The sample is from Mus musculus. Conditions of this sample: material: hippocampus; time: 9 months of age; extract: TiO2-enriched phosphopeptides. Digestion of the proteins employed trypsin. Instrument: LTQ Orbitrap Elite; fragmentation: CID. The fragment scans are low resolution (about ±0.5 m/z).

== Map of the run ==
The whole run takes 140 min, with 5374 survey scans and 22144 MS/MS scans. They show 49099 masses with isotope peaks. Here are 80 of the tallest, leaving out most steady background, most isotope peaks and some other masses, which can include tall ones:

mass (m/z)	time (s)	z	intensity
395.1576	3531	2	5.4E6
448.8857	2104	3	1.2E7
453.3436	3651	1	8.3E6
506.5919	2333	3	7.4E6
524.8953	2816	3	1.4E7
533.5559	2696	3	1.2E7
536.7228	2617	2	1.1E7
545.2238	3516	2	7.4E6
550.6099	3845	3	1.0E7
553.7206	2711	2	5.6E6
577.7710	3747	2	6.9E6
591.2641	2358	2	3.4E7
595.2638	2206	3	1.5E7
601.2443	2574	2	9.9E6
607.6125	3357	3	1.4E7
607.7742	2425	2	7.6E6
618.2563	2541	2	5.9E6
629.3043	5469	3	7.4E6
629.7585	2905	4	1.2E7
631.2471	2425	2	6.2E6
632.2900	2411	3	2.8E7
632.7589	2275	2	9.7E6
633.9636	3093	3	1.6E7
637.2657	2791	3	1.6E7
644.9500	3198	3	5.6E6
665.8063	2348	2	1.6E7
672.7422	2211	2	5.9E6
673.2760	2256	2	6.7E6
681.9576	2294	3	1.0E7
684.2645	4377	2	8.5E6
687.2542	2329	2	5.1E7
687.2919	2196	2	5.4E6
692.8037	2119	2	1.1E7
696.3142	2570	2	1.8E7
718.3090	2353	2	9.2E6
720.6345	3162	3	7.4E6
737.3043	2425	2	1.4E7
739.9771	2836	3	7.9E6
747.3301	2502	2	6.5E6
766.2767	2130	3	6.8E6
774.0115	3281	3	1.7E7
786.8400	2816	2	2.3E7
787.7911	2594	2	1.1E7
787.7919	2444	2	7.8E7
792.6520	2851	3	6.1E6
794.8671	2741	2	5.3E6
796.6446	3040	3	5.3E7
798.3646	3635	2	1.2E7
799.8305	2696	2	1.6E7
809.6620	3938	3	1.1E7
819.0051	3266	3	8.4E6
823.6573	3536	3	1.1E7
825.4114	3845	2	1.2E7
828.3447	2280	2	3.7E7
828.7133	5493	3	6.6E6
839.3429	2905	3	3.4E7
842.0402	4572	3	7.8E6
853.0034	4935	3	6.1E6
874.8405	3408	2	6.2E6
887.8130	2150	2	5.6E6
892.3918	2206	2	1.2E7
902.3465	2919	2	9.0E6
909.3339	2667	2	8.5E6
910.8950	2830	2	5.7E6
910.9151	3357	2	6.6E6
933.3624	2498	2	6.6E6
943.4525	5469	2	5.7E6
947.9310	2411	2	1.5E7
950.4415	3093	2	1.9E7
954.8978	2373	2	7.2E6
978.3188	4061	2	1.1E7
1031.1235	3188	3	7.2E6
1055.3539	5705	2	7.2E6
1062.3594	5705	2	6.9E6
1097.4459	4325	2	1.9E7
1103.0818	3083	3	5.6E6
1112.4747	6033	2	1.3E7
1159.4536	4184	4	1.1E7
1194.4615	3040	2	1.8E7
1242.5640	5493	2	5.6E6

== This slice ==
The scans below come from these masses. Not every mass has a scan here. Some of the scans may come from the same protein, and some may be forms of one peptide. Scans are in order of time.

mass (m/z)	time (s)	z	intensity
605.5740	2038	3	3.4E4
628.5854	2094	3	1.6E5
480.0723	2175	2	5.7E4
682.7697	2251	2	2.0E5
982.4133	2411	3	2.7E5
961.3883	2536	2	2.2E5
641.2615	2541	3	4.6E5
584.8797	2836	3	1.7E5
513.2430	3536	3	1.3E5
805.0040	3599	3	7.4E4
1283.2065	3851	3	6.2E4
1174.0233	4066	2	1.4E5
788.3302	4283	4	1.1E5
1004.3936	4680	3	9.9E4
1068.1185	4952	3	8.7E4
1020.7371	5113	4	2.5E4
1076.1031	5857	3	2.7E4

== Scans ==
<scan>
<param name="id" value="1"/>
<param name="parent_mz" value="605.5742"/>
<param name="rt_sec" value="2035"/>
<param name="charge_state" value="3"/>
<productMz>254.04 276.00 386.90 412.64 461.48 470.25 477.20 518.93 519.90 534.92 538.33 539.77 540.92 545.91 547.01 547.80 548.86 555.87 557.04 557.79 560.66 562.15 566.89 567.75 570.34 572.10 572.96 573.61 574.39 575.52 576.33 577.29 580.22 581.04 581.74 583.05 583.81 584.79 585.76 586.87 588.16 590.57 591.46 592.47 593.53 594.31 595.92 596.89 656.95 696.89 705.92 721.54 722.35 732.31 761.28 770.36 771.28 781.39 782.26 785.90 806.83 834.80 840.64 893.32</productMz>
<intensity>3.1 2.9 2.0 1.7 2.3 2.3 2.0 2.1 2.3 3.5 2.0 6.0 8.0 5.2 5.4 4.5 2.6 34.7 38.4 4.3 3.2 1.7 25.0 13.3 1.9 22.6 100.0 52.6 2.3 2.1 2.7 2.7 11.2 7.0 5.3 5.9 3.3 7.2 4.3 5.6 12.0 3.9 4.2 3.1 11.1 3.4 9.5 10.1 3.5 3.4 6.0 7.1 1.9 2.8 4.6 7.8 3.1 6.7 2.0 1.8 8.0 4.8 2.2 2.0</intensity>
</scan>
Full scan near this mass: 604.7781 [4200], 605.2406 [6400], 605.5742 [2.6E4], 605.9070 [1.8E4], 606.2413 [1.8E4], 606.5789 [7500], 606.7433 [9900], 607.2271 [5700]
Peaks accounted for: 254.04 [b2], 470.25 [b8-H3PO4^2], 534.92 [b9-H3PO4^2], 557.04 [b13^3], 572.96 [precursor-H3PO4^3], 588.16 [y9^2], 656.95 [b11-H3PO4^2], 721.54 [b12-H3PO4^2], 893.32 [y7]
What it could be:
- RPTRES(ph)DDEEDEEK	70%
- RPT(ph)RESDDEEDEEK	30%
The fragments leave the site open.
Source protein: Transmembrane protein 132B (Tmem132b, F7BAB2)

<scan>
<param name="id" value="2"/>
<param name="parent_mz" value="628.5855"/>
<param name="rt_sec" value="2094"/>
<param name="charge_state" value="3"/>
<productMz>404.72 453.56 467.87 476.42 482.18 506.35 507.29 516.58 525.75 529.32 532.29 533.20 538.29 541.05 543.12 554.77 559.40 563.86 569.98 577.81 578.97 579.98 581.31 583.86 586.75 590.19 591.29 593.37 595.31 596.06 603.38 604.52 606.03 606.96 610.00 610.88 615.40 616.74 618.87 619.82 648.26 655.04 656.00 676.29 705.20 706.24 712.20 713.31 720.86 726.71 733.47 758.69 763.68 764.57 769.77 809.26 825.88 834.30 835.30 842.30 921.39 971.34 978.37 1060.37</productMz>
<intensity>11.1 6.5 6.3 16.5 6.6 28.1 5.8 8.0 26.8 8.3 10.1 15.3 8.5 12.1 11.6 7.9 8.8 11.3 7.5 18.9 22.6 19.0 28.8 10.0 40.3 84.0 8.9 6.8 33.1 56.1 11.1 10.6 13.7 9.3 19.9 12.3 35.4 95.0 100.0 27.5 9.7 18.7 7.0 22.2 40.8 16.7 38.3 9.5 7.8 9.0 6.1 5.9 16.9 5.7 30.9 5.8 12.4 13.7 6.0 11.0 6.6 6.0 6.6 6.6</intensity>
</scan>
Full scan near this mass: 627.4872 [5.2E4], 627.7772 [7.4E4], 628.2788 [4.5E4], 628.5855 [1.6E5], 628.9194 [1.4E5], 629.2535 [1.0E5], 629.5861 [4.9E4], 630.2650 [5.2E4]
Peaks accounted for: 404.72 [b8-H3PO4^2], 453.56 [b8^2], 482.18 [b9^2], 516.58 [b10-H2O^2], 525.75 [b10^2], 533.20 [y6], 538.29 [y12^2], 541.05 [b11-H3PO4^2], 569.98 [b12-H3PO4^2], 581.31 [b11-H2O^2], 586.75 [y13^2], 590.19 [b11^2], 596.06 [precursor-H3PO4^3], 615.40 [y14^2], 618.87 [b12^2], 648.26 [y7], 655.04 [b5], 676.29 [b13^2], 705.20 [y8], 706.24 [y8+i], 712.20 [b6], 713.31 [b6+i], 733.47 [b15^2], 809.26 [b7], 825.88 [b17^2], 834.30 [y9], 835.30 [y9+i], 921.39 [y10], 978.37 [y11]
What it could be:
- RDS(ph)SEGPPGSEGDGGGQSK	65%
- RDSS(ph)EGPPGSEGDGGGQSK	30%
The fragments leave the site open.
Source protein: SNF-related serine/threonine-protein kinase (Snrk, Q8VDU5)

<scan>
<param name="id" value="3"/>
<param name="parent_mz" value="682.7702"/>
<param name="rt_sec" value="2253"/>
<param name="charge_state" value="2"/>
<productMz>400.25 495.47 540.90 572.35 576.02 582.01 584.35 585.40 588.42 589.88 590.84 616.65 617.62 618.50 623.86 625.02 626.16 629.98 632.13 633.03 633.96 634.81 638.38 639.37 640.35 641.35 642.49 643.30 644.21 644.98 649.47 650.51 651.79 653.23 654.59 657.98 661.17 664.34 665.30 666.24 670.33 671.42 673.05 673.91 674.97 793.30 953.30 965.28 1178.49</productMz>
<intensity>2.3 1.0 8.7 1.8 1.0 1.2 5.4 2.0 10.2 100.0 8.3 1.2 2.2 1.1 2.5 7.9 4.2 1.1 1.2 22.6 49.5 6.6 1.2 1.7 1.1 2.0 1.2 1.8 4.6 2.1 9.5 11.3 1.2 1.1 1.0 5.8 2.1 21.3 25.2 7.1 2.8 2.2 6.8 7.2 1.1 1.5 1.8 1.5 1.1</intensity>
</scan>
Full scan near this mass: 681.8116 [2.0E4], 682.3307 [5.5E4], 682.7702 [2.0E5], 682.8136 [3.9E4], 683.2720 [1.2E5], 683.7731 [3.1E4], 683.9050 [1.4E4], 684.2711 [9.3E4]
Peaks accounted for: 400.25 [y4], 540.90 [y10-H3PO4^2], 589.88 [y10^2], 633.96 [precursor-H3PO4^2], 641.35 [b6-H3PO4], 673.91 [precursor-H2O^2]
What it could be:
- GEPQC(cam)S(ph)PEGPAR	99%
Source protein: Potassium/sodium hyperpolarization-activated cyclic nucleotide-gated channel 2 (Hcn2, O88703)

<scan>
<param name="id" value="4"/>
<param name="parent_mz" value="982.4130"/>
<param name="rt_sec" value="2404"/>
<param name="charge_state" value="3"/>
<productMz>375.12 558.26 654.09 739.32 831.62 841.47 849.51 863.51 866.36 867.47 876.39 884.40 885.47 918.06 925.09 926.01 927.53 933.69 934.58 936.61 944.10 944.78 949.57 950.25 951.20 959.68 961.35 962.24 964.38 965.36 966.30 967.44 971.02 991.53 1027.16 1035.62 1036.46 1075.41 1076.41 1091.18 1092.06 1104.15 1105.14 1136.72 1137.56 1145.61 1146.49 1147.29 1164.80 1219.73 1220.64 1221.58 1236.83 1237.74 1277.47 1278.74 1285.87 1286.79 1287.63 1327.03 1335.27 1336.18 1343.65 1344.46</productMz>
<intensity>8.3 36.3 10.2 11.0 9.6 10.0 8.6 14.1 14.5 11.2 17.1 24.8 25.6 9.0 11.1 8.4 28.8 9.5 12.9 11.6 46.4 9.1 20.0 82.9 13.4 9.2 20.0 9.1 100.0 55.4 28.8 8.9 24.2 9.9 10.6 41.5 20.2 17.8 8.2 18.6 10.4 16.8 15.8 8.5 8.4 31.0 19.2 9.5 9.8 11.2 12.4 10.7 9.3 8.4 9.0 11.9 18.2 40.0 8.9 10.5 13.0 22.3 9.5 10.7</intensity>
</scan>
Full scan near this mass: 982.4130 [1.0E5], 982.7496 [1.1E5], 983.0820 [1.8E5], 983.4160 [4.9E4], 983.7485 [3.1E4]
Peaks accounted for: 375.12 [b3], 558.26 [y5], 739.32 [y6], 863.51 [b14^2], 866.36 [y8-H3PO4], 876.39 [b7], 927.53 [b15^2], 950.25 [precursor-H3PO4^3], 964.38 [y8], 965.36 [y8+i], 991.53 [b16^2], 1035.62 [y17^2], 1075.41 [y9-NH3], 1076.41 [y9-NH3+i], 1104.15 [b18^2], 1145.61 [b19-H3PO4^2], 1164.80 [y19^2], 1220.64 [y10], 1221.58 [y10+i], 1278.74 [b21^2], 1285.87 [y21^2]
What it could be:
- M(ox)QVDQEEPHTEEQQQQPQT(ph)PAENK	99%
Source protein: Heat shock 70 kDa protein 4 (Hspa4, Q61316)

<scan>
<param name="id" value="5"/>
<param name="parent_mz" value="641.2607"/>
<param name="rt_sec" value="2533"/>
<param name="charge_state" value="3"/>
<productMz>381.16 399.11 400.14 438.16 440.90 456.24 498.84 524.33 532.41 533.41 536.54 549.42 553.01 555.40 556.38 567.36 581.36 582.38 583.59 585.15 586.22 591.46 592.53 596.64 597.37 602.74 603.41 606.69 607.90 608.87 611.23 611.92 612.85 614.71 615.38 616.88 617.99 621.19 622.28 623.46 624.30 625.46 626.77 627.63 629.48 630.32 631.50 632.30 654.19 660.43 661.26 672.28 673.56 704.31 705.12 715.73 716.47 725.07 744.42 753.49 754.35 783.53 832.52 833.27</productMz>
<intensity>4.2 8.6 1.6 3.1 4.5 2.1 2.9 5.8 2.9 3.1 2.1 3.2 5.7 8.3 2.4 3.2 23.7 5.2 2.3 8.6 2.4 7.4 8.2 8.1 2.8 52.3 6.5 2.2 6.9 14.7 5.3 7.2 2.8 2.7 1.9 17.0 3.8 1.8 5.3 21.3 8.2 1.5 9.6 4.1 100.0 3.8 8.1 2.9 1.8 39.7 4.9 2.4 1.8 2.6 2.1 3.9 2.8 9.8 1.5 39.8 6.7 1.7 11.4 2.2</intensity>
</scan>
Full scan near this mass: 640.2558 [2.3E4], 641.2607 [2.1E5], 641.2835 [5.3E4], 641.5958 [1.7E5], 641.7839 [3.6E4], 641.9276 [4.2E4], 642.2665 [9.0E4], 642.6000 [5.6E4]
Peaks accounted for: 399.11 [b4-H2O], 400.14 [b4-H2O+i], 555.40 [y16^3], 581.36 [y10^2], 585.15 [b6-H2O], 586.22 [b6-H2O+i], 596.64 [b13-H2O^2], 608.87 [precursor-H3PO4^3], 616.88 [y11^2], 660.43 [y12^2], 725.07 [y13^2], 753.49 [y14^2], 832.52 [y16^2]
What it could be:
- EEGTGESAGGS(ph)PARS(ph)LTR	60%
- EEGTGESAGGS(ph)PARSLT(ph)R	35%
The fragments leave the site open.
Source protein: Syntaphilin (Snph, Q80U23)

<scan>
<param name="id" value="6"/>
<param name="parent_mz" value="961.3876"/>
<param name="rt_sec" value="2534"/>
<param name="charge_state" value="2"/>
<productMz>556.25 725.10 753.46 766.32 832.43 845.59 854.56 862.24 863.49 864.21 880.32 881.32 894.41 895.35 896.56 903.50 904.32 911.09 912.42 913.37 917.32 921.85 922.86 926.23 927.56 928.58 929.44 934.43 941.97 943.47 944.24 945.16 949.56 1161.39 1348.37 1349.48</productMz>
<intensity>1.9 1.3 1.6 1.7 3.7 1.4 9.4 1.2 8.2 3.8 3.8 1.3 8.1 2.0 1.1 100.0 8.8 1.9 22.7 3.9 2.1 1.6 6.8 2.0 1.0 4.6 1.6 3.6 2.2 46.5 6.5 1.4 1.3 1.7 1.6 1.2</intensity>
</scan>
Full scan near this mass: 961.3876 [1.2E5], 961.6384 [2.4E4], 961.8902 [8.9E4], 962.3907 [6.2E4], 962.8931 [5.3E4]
Peaks accounted for: 832.43 [y16^2], 863.49 [y7-NH3], 880.32 [y7], 881.32 [y7+i], 912.42 [precursor-H3PO4^2]
What it could be:
- EEGTGESAGGS(ph)PARS(ph)LTR	55%
- EEGTGESAGGS(ph)PARSLT(ph)R	25%
The fragments leave the site open.
Source protein: Syntaphilin (Snph, Q80U23), if the peptide is right

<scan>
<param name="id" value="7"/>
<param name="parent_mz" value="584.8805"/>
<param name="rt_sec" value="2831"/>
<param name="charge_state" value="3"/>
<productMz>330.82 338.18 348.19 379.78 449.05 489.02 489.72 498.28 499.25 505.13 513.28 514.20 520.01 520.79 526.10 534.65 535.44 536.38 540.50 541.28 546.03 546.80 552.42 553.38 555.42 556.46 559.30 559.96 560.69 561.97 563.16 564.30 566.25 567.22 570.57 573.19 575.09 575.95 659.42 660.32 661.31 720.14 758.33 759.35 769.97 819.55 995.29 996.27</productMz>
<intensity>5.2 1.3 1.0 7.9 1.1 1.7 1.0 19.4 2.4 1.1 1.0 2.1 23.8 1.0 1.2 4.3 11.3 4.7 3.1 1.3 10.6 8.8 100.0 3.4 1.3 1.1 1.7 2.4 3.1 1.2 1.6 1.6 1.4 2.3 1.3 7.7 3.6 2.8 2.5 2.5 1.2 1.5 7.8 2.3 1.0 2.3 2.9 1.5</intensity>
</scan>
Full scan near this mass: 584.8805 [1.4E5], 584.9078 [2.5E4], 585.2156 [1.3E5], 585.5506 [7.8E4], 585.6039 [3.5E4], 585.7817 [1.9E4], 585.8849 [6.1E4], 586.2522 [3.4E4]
Peaks accounted for: 330.82 [y6-H3PO4^2], 379.78 [y6^2], 498.28 [b8^2], 546.03 [y9^2], 552.42 [precursor-H3PO4^3], 659.42 [b12-H3PO4^2], 660.32 [y6-H3PO4], 758.33 [y6], 759.35 [y6+i], 995.29 [b8], 996.27 [b8+i]
What it could be:
- YHGHS(ph)MSDPGVS(ph)YR	70%
- YHGHSMS(ph)DPGVS(ph)YR	25%
The fragments leave the site open.
Source protein: Pyruvate dehydrogenase E1 component subunit alpha, somatic form, mitochondrial (Pdha1, P35486)

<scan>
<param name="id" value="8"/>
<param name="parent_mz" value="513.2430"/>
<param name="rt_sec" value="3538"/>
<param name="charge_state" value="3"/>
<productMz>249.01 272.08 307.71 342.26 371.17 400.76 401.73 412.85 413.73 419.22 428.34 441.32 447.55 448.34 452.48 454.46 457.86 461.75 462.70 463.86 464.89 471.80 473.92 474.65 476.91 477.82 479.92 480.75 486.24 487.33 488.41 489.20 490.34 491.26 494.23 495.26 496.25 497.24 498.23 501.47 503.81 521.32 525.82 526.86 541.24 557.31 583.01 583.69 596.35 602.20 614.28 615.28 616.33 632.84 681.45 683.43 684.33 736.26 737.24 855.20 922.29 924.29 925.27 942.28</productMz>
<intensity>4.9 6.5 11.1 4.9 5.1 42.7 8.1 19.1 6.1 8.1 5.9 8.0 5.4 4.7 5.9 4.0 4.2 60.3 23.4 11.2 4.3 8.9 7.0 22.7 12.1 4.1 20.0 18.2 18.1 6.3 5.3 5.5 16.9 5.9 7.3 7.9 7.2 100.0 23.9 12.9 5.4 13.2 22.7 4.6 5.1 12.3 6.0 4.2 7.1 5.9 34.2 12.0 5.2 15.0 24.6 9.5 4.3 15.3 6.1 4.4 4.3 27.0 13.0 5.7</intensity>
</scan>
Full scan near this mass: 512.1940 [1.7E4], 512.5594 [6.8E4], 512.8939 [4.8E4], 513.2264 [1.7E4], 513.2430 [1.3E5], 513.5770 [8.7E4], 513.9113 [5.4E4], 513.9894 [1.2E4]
Peaks accounted for: 342.26 [y7^2], 419.22 [b8-H2O^2], 471.80 [b9^2], 497.24 [y5], 498.23 [y5+i], 521.32 [b10^2], 596.35 [y6], 683.43 [y7], 684.33 [y7+i], 855.20 [b8], 924.29 [b9-H2O], 925.27 [b9-H2O+i], 942.28 [b9]
What it could be:
- S(ph)AAESISESVPVGPK	35%
- SAAESIS(ph)ESVPVGPK	25%
- SAAES(ph)ISESVPVGPK	25%
The fragments leave the site open.
Source protein: Ubiquitin carboxyl-terminal hydrolase 5 (Usp5, P56399)

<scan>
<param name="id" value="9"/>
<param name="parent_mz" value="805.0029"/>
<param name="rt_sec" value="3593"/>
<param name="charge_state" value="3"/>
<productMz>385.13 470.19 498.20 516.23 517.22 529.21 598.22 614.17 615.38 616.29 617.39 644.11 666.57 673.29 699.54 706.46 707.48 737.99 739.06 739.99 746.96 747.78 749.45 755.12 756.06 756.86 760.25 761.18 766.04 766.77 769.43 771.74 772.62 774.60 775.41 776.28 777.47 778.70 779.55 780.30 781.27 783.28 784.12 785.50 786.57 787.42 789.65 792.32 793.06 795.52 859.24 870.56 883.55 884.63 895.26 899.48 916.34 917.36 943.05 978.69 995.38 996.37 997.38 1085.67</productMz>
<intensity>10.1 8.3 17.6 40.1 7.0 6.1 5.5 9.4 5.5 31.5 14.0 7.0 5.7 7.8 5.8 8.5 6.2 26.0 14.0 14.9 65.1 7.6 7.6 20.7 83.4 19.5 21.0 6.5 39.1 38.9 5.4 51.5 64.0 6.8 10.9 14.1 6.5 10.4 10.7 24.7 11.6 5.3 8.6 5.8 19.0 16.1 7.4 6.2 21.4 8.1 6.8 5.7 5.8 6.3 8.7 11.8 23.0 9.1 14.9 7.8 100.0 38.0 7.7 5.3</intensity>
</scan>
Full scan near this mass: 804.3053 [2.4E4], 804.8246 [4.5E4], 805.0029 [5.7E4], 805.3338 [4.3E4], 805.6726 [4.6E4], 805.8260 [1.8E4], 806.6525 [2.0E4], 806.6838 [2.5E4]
Peaks accounted for: 529.21 [b5], 598.22 [b6-H2O], 614.17 [b12^2], 616.29 [b6], 617.39 [b6+i], 673.29 [y5], 749.45 [b15^2], 760.25 [y6], 761.18 [y6+i], 766.04 [y14^2], 772.62 [precursor-H3PO4^3], 859.24 [y7], 883.55 [b9], 899.48 [y17^2], 916.34 [y8], 943.05 [y18^2], 978.69 [y19^2], 995.38 [b10-NH3], 996.37 [b10-NH3+i]
What it could be:
- EEQAASPVAEDVGDVGVSS(ph)DDEK	60%
- EEQAASPVAEDVGDVGVS(ph)SDDEK	35%
The fragments leave the site open.
Source protein: Phosphatidate phosphatase LPIN2 (Lpin2, Q99PI5)

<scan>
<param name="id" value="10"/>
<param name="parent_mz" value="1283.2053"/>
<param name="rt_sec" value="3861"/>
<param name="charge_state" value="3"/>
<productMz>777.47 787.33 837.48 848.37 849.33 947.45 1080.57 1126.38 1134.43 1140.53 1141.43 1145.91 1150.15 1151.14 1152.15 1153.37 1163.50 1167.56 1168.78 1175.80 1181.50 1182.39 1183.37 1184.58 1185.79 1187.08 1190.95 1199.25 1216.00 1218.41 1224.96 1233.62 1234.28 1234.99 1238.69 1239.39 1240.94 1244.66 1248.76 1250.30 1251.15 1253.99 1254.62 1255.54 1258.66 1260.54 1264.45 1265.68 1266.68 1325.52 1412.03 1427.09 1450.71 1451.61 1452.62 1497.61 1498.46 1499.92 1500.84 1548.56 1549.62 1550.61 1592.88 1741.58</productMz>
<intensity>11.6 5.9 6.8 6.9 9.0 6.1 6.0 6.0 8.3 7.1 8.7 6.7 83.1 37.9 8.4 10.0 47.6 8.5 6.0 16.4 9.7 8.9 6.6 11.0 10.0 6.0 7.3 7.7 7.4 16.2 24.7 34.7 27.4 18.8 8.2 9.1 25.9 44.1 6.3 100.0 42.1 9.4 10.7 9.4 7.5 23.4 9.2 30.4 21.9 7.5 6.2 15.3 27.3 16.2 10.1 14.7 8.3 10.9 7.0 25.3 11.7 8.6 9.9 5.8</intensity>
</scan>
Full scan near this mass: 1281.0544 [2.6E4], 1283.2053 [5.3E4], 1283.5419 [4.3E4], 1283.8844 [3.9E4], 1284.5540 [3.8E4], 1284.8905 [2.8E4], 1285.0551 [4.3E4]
Peaks accounted for: 777.47 [y7], 848.37 [y8], 947.45 [y9], 1126.38 [b22-H3PO4^2], 1134.43 [b10-NH3], 1150.15 [y23^2], 1167.56 [y11], 1175.80 [b22^2], 1181.50 [b11-H3PO4], 1182.39 [b11-H3PO4+i], 1190.95 [b24-H3PO4^2], 1239.39 [b24^2 or y36-H2O^3], 1250.30 [precursor-H3PO4^3], 1254.62 [y12], 1255.54 [y12+i], 1427.09 [y28^2], 1450.71 [b28^2 or b14-H3PO4], 1497.61 [y15], 1498.46 [y15+i], 1499.92 [b29^2], 1548.56 [b14], 1549.62 [b14+i], 1592.88 [y31^2], 1741.58 [y17]
What it could be:
- LS(ph)DPAVC(cam)GDRQPGDPSNTSAEDGADSGYVAADDTLSR picked at isotope +1	55%
- LS(ph)DPAVC(cam)GDRQPGDPSN(deam)TSAEDGADSGYVAADDTLSR	30%
- LS(ph)DPAVC(cam)GDRQ(deam)PGDPSNTSAEDGADSGYVAADDTLSR	5%
Deamidation and a 13C precursor both add about 1 Da.
Source protein: Syntaphilin (Snph, Q80U23)

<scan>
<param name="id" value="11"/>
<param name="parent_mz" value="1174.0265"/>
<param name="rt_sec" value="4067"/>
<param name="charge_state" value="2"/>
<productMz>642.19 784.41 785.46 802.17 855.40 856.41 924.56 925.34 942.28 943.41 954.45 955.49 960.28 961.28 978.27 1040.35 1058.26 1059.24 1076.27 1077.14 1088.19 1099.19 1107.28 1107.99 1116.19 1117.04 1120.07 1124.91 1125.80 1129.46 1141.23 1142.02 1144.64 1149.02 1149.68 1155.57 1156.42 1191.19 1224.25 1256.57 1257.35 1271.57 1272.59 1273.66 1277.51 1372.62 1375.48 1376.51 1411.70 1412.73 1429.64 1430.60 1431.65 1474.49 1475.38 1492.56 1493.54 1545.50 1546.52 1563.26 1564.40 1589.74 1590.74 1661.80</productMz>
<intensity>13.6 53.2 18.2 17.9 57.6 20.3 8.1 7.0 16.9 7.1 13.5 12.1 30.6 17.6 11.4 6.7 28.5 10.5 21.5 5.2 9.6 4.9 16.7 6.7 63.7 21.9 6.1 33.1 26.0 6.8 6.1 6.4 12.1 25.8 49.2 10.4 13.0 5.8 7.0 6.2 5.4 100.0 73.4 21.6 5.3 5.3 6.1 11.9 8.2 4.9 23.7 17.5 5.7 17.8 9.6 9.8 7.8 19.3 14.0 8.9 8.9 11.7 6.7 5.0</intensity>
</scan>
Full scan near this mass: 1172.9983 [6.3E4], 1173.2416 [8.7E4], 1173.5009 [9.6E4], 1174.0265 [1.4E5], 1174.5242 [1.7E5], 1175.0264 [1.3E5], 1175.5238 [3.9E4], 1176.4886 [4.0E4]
Peaks accounted for: 784.41 [y7], 785.46 [y7+i], 855.40 [y8], 856.41 [y8+i], 954.45 [y9], 978.27 [b10-H3PO4], 1058.26 [b10-H2O], 1059.24 [b10-H2O+i], 1076.27 [b10], 1077.14 [b10+i], 1088.19 [y20^2], 1124.91 [precursor-H3PO4^2], 1271.57 [y12], 1272.59 [y12+i], 1372.62 [y13], 1375.48 [b13-H2O], 1411.70 [y14-H2O], 1429.64 [y14], 1430.60 [y14+i], 1474.49 [b14-H2O], 1475.38 [b14-H2O+i], 1492.56 [b14], 1493.54 [b14+i], 1545.50 [b15-H2O], 1546.52 [b15-H2O+i], 1589.74 [y15], 1590.74 [y15+i]
What it could be:
- GDVM(ox)S(ph)TAC(cam)GTPGYVAPEVLAQK	60%
- GDVM(ox)ST(ph)AC(cam)GTPGYVAPEVLAQK	30%
The fragments leave the site open.
Source protein: calcium/calmodulin-dependent protein kinase (Camk1d, Q3UH04)

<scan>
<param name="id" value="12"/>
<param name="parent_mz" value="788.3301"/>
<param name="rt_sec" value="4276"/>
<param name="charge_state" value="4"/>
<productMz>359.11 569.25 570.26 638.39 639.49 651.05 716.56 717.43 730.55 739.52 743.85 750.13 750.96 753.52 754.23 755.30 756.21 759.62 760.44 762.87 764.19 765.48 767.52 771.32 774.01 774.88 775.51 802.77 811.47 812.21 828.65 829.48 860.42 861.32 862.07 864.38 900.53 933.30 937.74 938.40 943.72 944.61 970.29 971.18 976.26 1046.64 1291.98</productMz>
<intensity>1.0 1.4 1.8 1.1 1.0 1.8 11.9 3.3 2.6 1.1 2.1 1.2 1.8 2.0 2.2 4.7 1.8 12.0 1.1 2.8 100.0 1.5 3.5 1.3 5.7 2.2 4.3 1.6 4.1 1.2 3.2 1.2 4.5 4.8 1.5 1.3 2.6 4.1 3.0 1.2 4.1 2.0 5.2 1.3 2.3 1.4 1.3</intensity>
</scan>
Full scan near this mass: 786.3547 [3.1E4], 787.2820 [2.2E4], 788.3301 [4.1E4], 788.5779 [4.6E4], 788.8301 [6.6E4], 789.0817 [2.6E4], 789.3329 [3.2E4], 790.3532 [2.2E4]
Peaks accounted for: 716.56 [y13^2], 730.55 [b21-H3PO4^3], 743.85 [y20^3], 754.23 [b15-H3PO4^2], 764.19 [precursor-H3PO4^4], 767.52 [y7], 774.01 [y14^2], 811.47 [b16-H3PO4^2], 860.42 [b16^2], 900.53 [y26-H3PO4^3], 933.30 [y26^3], 976.26 [y27^3]
What it could be:
- SHETDGGS(ph)AHGDEEDDGPHFEPVVPLPDK	65%
- S(ph)HETDGGSAHGDEEDDGPHFEPVVPLPDK	25%
- SHET(ph)DGGSAHGDEEDDGPHFEPVVPLPDK	10%
The fragments leave the site open.
Source protein: E3 SUMO-protein ligase RanBP2 (Ranbp2, Q9ERU9)

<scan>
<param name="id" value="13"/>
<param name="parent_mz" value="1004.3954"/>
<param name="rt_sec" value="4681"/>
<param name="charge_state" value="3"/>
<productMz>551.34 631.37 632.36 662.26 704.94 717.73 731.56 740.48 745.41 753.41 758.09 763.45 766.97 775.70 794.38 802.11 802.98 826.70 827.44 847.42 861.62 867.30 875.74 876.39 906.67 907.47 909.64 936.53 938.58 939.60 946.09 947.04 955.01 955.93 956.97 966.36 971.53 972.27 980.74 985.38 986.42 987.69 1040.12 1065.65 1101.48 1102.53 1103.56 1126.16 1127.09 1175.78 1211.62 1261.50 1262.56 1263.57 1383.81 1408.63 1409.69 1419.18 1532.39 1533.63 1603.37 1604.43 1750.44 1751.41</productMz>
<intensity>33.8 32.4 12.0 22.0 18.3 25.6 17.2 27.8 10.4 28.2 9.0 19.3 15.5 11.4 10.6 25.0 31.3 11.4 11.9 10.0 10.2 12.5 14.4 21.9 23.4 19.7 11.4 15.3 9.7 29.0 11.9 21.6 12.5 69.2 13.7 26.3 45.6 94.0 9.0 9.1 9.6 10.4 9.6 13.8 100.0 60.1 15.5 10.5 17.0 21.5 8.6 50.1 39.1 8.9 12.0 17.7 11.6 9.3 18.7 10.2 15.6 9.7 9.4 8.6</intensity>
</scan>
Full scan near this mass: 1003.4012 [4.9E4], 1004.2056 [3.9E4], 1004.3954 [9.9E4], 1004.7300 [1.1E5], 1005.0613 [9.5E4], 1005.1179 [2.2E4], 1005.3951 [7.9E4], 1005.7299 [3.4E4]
Peaks accounted for: 551.34 [y10^2], 631.37 [y11^2], 704.94 [y12^2], 717.73 [b13-H3PO4^2], 740.48 [y13^2], 753.41 [b14-H3PO4^2], 766.97 [b13^2 or y14-H2O^2], 775.70 [y14^2], 802.11 [b14^2], 826.70 [b15-H3PO4^2], 875.74 [b15^2], 876.39 [y8], 906.67 [b16-H3PO4^2], 947.04 [y24^3 or b16-H2O^2], 955.93 [b16^2], 971.53 [precursor-H3PO4^3], 986.42 [y9-H2O], 1101.48 [y10], 1102.53 [y10+i], 1261.50 [y11], 1262.56 [y11+i], 1408.63 [y12], 1409.69 [y12+i], 1419.18 [b25^2], 1532.39 [b13], 1603.37 [b14], 1604.43 [b14+i], 1750.44 [b15], 1751.41 [b15+i]
What it could be:
- ATDS(ph)HSDS(ph)EEELAAFC(cam)PQLDDSTVAR	25%
- ATDSHS(ph)DS(ph)EEELAAFC(cam)PQLDDSTVAR	15%
- ATDS(ph)HS(ph)DSEEELAAFC(cam)PQLDDSTVAR	15%
- AT(ph)DSHSDS(ph)EEELAAFC(cam)PQLDDSTVAR	15%
The fragments leave the site open.
Source protein: Reticulophagy regulator 3 (Retreg3, Q9CQV4), if the peptide is right

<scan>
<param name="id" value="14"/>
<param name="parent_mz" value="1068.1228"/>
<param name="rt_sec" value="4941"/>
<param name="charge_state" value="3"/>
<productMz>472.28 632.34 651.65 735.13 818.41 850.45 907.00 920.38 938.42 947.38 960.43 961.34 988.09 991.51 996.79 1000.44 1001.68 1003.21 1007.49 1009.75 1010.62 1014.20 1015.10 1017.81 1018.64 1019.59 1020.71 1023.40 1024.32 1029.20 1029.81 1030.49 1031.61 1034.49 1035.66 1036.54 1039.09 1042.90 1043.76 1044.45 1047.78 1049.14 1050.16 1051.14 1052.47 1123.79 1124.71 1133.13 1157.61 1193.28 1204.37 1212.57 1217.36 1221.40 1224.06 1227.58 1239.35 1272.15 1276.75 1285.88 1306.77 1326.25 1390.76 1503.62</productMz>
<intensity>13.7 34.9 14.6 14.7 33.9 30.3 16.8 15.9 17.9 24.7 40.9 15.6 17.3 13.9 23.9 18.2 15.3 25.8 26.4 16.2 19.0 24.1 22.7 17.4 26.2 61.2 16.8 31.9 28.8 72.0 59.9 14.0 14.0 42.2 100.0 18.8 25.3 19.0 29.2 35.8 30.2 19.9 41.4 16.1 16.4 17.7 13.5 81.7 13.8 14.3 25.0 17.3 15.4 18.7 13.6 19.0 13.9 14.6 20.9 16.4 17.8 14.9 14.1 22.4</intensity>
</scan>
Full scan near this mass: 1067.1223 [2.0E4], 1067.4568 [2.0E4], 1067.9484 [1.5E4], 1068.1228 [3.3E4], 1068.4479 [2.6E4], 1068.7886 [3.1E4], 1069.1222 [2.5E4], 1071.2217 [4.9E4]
Peaks accounted for: 472.28 [y4], 632.34 [y5], 818.41 [y7], 850.45 [y14^2], 907.00 [y15^2], 920.38 [b9-H2O], 938.42 [b9], 947.38 [y8], 1007.49 [b10-H2O], 1035.66 [precursor-H3PO4^3], 1133.13 [y19^2], 1193.28 [b21^2], 1212.57 [b22-H2O^2], 1221.40 [b22^2], 1227.58 [b12], 1276.75 [y22^2], 1390.76 [b13], 1503.62 [b14]
What it could be:
- ISSESFSSLSSDYLETS(ph)PEEEGEC(cam)PLSR	70%
- ISSESFSSLSSDYLET(ph)SPEEEGEC(cam)PLSR	20%
The fragments leave the site open.
Source protein: Guanylate cyclase soluble subunit alpha-2 (Gucy1a2, F8VQK3)

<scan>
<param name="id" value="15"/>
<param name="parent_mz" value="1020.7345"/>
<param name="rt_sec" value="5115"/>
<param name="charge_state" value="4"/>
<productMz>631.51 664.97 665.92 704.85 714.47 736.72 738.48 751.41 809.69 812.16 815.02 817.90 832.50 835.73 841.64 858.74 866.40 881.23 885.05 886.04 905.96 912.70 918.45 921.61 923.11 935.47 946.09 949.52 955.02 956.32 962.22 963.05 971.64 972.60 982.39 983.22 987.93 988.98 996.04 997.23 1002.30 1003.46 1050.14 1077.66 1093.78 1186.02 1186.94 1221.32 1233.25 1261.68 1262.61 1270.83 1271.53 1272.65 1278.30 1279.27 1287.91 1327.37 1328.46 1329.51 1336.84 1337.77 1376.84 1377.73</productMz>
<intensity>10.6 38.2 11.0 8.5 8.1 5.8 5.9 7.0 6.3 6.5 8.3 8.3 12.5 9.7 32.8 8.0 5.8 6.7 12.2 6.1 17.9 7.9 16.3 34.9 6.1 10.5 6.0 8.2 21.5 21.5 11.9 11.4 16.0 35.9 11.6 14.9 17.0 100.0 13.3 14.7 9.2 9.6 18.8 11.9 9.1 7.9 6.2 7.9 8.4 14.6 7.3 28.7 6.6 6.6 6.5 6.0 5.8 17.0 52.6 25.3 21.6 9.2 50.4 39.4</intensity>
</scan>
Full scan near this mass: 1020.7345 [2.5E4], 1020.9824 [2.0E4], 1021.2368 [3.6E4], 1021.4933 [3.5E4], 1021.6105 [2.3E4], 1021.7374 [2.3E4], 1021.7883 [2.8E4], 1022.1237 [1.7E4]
Peaks accounted for: 664.97 [y12^2], 714.47 [y13^2], 832.50 [b16-H3PO4^2], 866.40 [y17-H3PO4^2], 918.45 [y8], 1077.66 [b20^2], 1186.02 [b23-H3PO4^2], 1261.68 [b24-H2O^2], 1270.83 [b24^2], 1278.30 [b25-H3PO4^2], 1327.37 [b25^2], 1328.46 [y12], 1329.51 [y12+i], 1376.84 [b26^2]
What it could be:
- IPQEPRPSPEGDPS(ph)PPPPPTPMSALVPDTPPDT(ph)PPALK	25%
- IPQEPRPSPEGDPS(ph)PPPPPTPMSALVPDT(ph)PPDTPPALK	20%
- IPQEPRPS(ph)PEGDPSPPPPPTPMSALVPDTPPDT(ph)PPALK	15%
- IPQEPRPS(ph)PEGDPSPPPPPTPMSALVPDT(ph)PPDTPPALK	10%
The fragments leave the site open.
Source protein: MAP7 domain-containing protein 1 (Map7d1, A2AJI0), if the peptide is right

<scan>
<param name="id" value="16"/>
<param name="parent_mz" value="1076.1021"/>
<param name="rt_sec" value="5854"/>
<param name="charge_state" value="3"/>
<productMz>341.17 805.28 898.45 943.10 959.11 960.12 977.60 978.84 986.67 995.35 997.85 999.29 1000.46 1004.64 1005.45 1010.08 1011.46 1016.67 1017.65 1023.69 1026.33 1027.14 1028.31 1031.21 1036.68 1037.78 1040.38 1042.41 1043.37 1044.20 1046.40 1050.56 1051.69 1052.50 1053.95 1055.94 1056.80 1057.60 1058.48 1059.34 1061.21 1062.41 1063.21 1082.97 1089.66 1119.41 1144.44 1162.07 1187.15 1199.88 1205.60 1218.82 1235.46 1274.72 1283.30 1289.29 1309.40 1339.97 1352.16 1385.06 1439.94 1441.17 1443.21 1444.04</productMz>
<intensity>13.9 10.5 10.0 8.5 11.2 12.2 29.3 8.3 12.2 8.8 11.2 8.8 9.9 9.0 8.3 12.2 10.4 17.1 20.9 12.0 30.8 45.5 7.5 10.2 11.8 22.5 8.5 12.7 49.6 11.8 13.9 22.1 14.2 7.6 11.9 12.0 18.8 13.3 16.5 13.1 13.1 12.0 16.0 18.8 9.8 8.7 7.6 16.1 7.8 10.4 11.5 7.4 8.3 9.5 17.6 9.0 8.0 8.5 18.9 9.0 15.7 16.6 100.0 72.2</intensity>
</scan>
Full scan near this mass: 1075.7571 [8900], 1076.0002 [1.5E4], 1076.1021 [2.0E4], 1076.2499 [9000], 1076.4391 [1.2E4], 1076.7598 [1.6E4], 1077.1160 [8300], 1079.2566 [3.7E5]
Peaks accounted for: 341.17 [y3], 1040.38 [y9-H2O], 1043.37 [precursor-H3PO4^3], 1050.56 [b9], 1051.69 [b9+i], 1058.48 [y9], 1059.34 [y9+i], 1162.07 [y19^2], 1205.60 [y10], 1218.82 [y20^2], 1339.97 [y22^2], 1443.21 [b24^2]
What it could be:
- S(ph)APVLNQIFEEGES(ph)DDEFDMDENLPPK picked at isotope +1	80%
- S(ph)APVLN(deam)QIFEEGES(ph)DDEFDMDENLPPK	10%
Deamidation and a 13C precursor both add about 1 Da.
Source protein: SNF-related serine/threonine-protein kinase (Snrk, Q8VDU5)

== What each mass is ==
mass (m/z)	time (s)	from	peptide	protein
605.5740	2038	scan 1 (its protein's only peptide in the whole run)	RPTRES(ph)DDEEDEEK (site uncertain)	Tmem132b (rests on one peptide)
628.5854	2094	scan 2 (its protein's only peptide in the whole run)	RDS(ph)SEGPPGSEGDGGGQSK (site uncertain)	Snrk (rests on one peptide)
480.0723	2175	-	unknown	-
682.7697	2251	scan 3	GEPQC(cam)S(ph)PEGPAR	Hcn2
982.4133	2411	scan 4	M(ox)QVDQEEPHTEEQQQQPQT(ph)PAENK	Hspa4
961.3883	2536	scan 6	EEGTGESAGGS(ph)PARS(ph)LTR (uncertain)	Snph, if the peptide is right
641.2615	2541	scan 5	EEGTGESAGGS(ph)PARS(ph)LTR (site uncertain)	Snph
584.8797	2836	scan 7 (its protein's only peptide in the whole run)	YHGHS(ph)MSDPGVS(ph)YR (site uncertain)	Pdha1 (rests on one peptide)
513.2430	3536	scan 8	S(ph)AAESISESVPVGPK (site uncertain)	Usp5
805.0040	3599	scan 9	EEQAASPVAEDVGDVGVSS(ph)DDEK (site uncertain)	Lpin2
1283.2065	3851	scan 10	LS(ph)DPAVC(cam)GDRQPGDPSNTSAEDGADSGYVAADDTLSR picked at isotope +1 (uncertain)	Snph
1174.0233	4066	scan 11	GDVM(ox)S(ph)TAC(cam)GTPGYVAPEVLAQK (site uncertain)	Camk1d
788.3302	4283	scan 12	SHETDGGS(ph)AHGDEEDDGPHFEPVVPLPDK (site uncertain)	Ranbp2
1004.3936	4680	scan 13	ATDS(ph)HSDS(ph)EEELAAFC(cam)PQLDDSTVAR (only a guess)	Retreg3, if the peptide is right
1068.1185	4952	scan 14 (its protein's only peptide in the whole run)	ISSESFSSLSSDYLETS(ph)PEEEGEC(cam)PLSR (site uncertain)	Gucy1a2 (rests on one peptide)
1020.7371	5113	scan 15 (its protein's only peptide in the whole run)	IPQEPRPSPEGDPS(ph)PPPPPTPMSALVPDTPPDT(ph)PPALK (only a guess)	Map7d1, if the peptide is right (rests on one peptide)
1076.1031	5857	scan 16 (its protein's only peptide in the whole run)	S(ph)APVLNQIFEEGES(ph)DDEFDMDENLPPK picked at isotope +1 (uncertain)	Snrk (rests on one peptide)

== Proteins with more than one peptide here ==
- Scans 2 and 16: 2 peptides of SNF-related serine/threonine-protein kinase (Snrk, Q8VDU5). These scans cover residues 482-508 and 567-585 of its 748 residues.
- Scans 5 and 10: 2 peptides of Syntaphilin (Snph, Q80U23). These scans cover residues 194-211 and 218-254 of its 495 residues. Scan 6 may belong here too.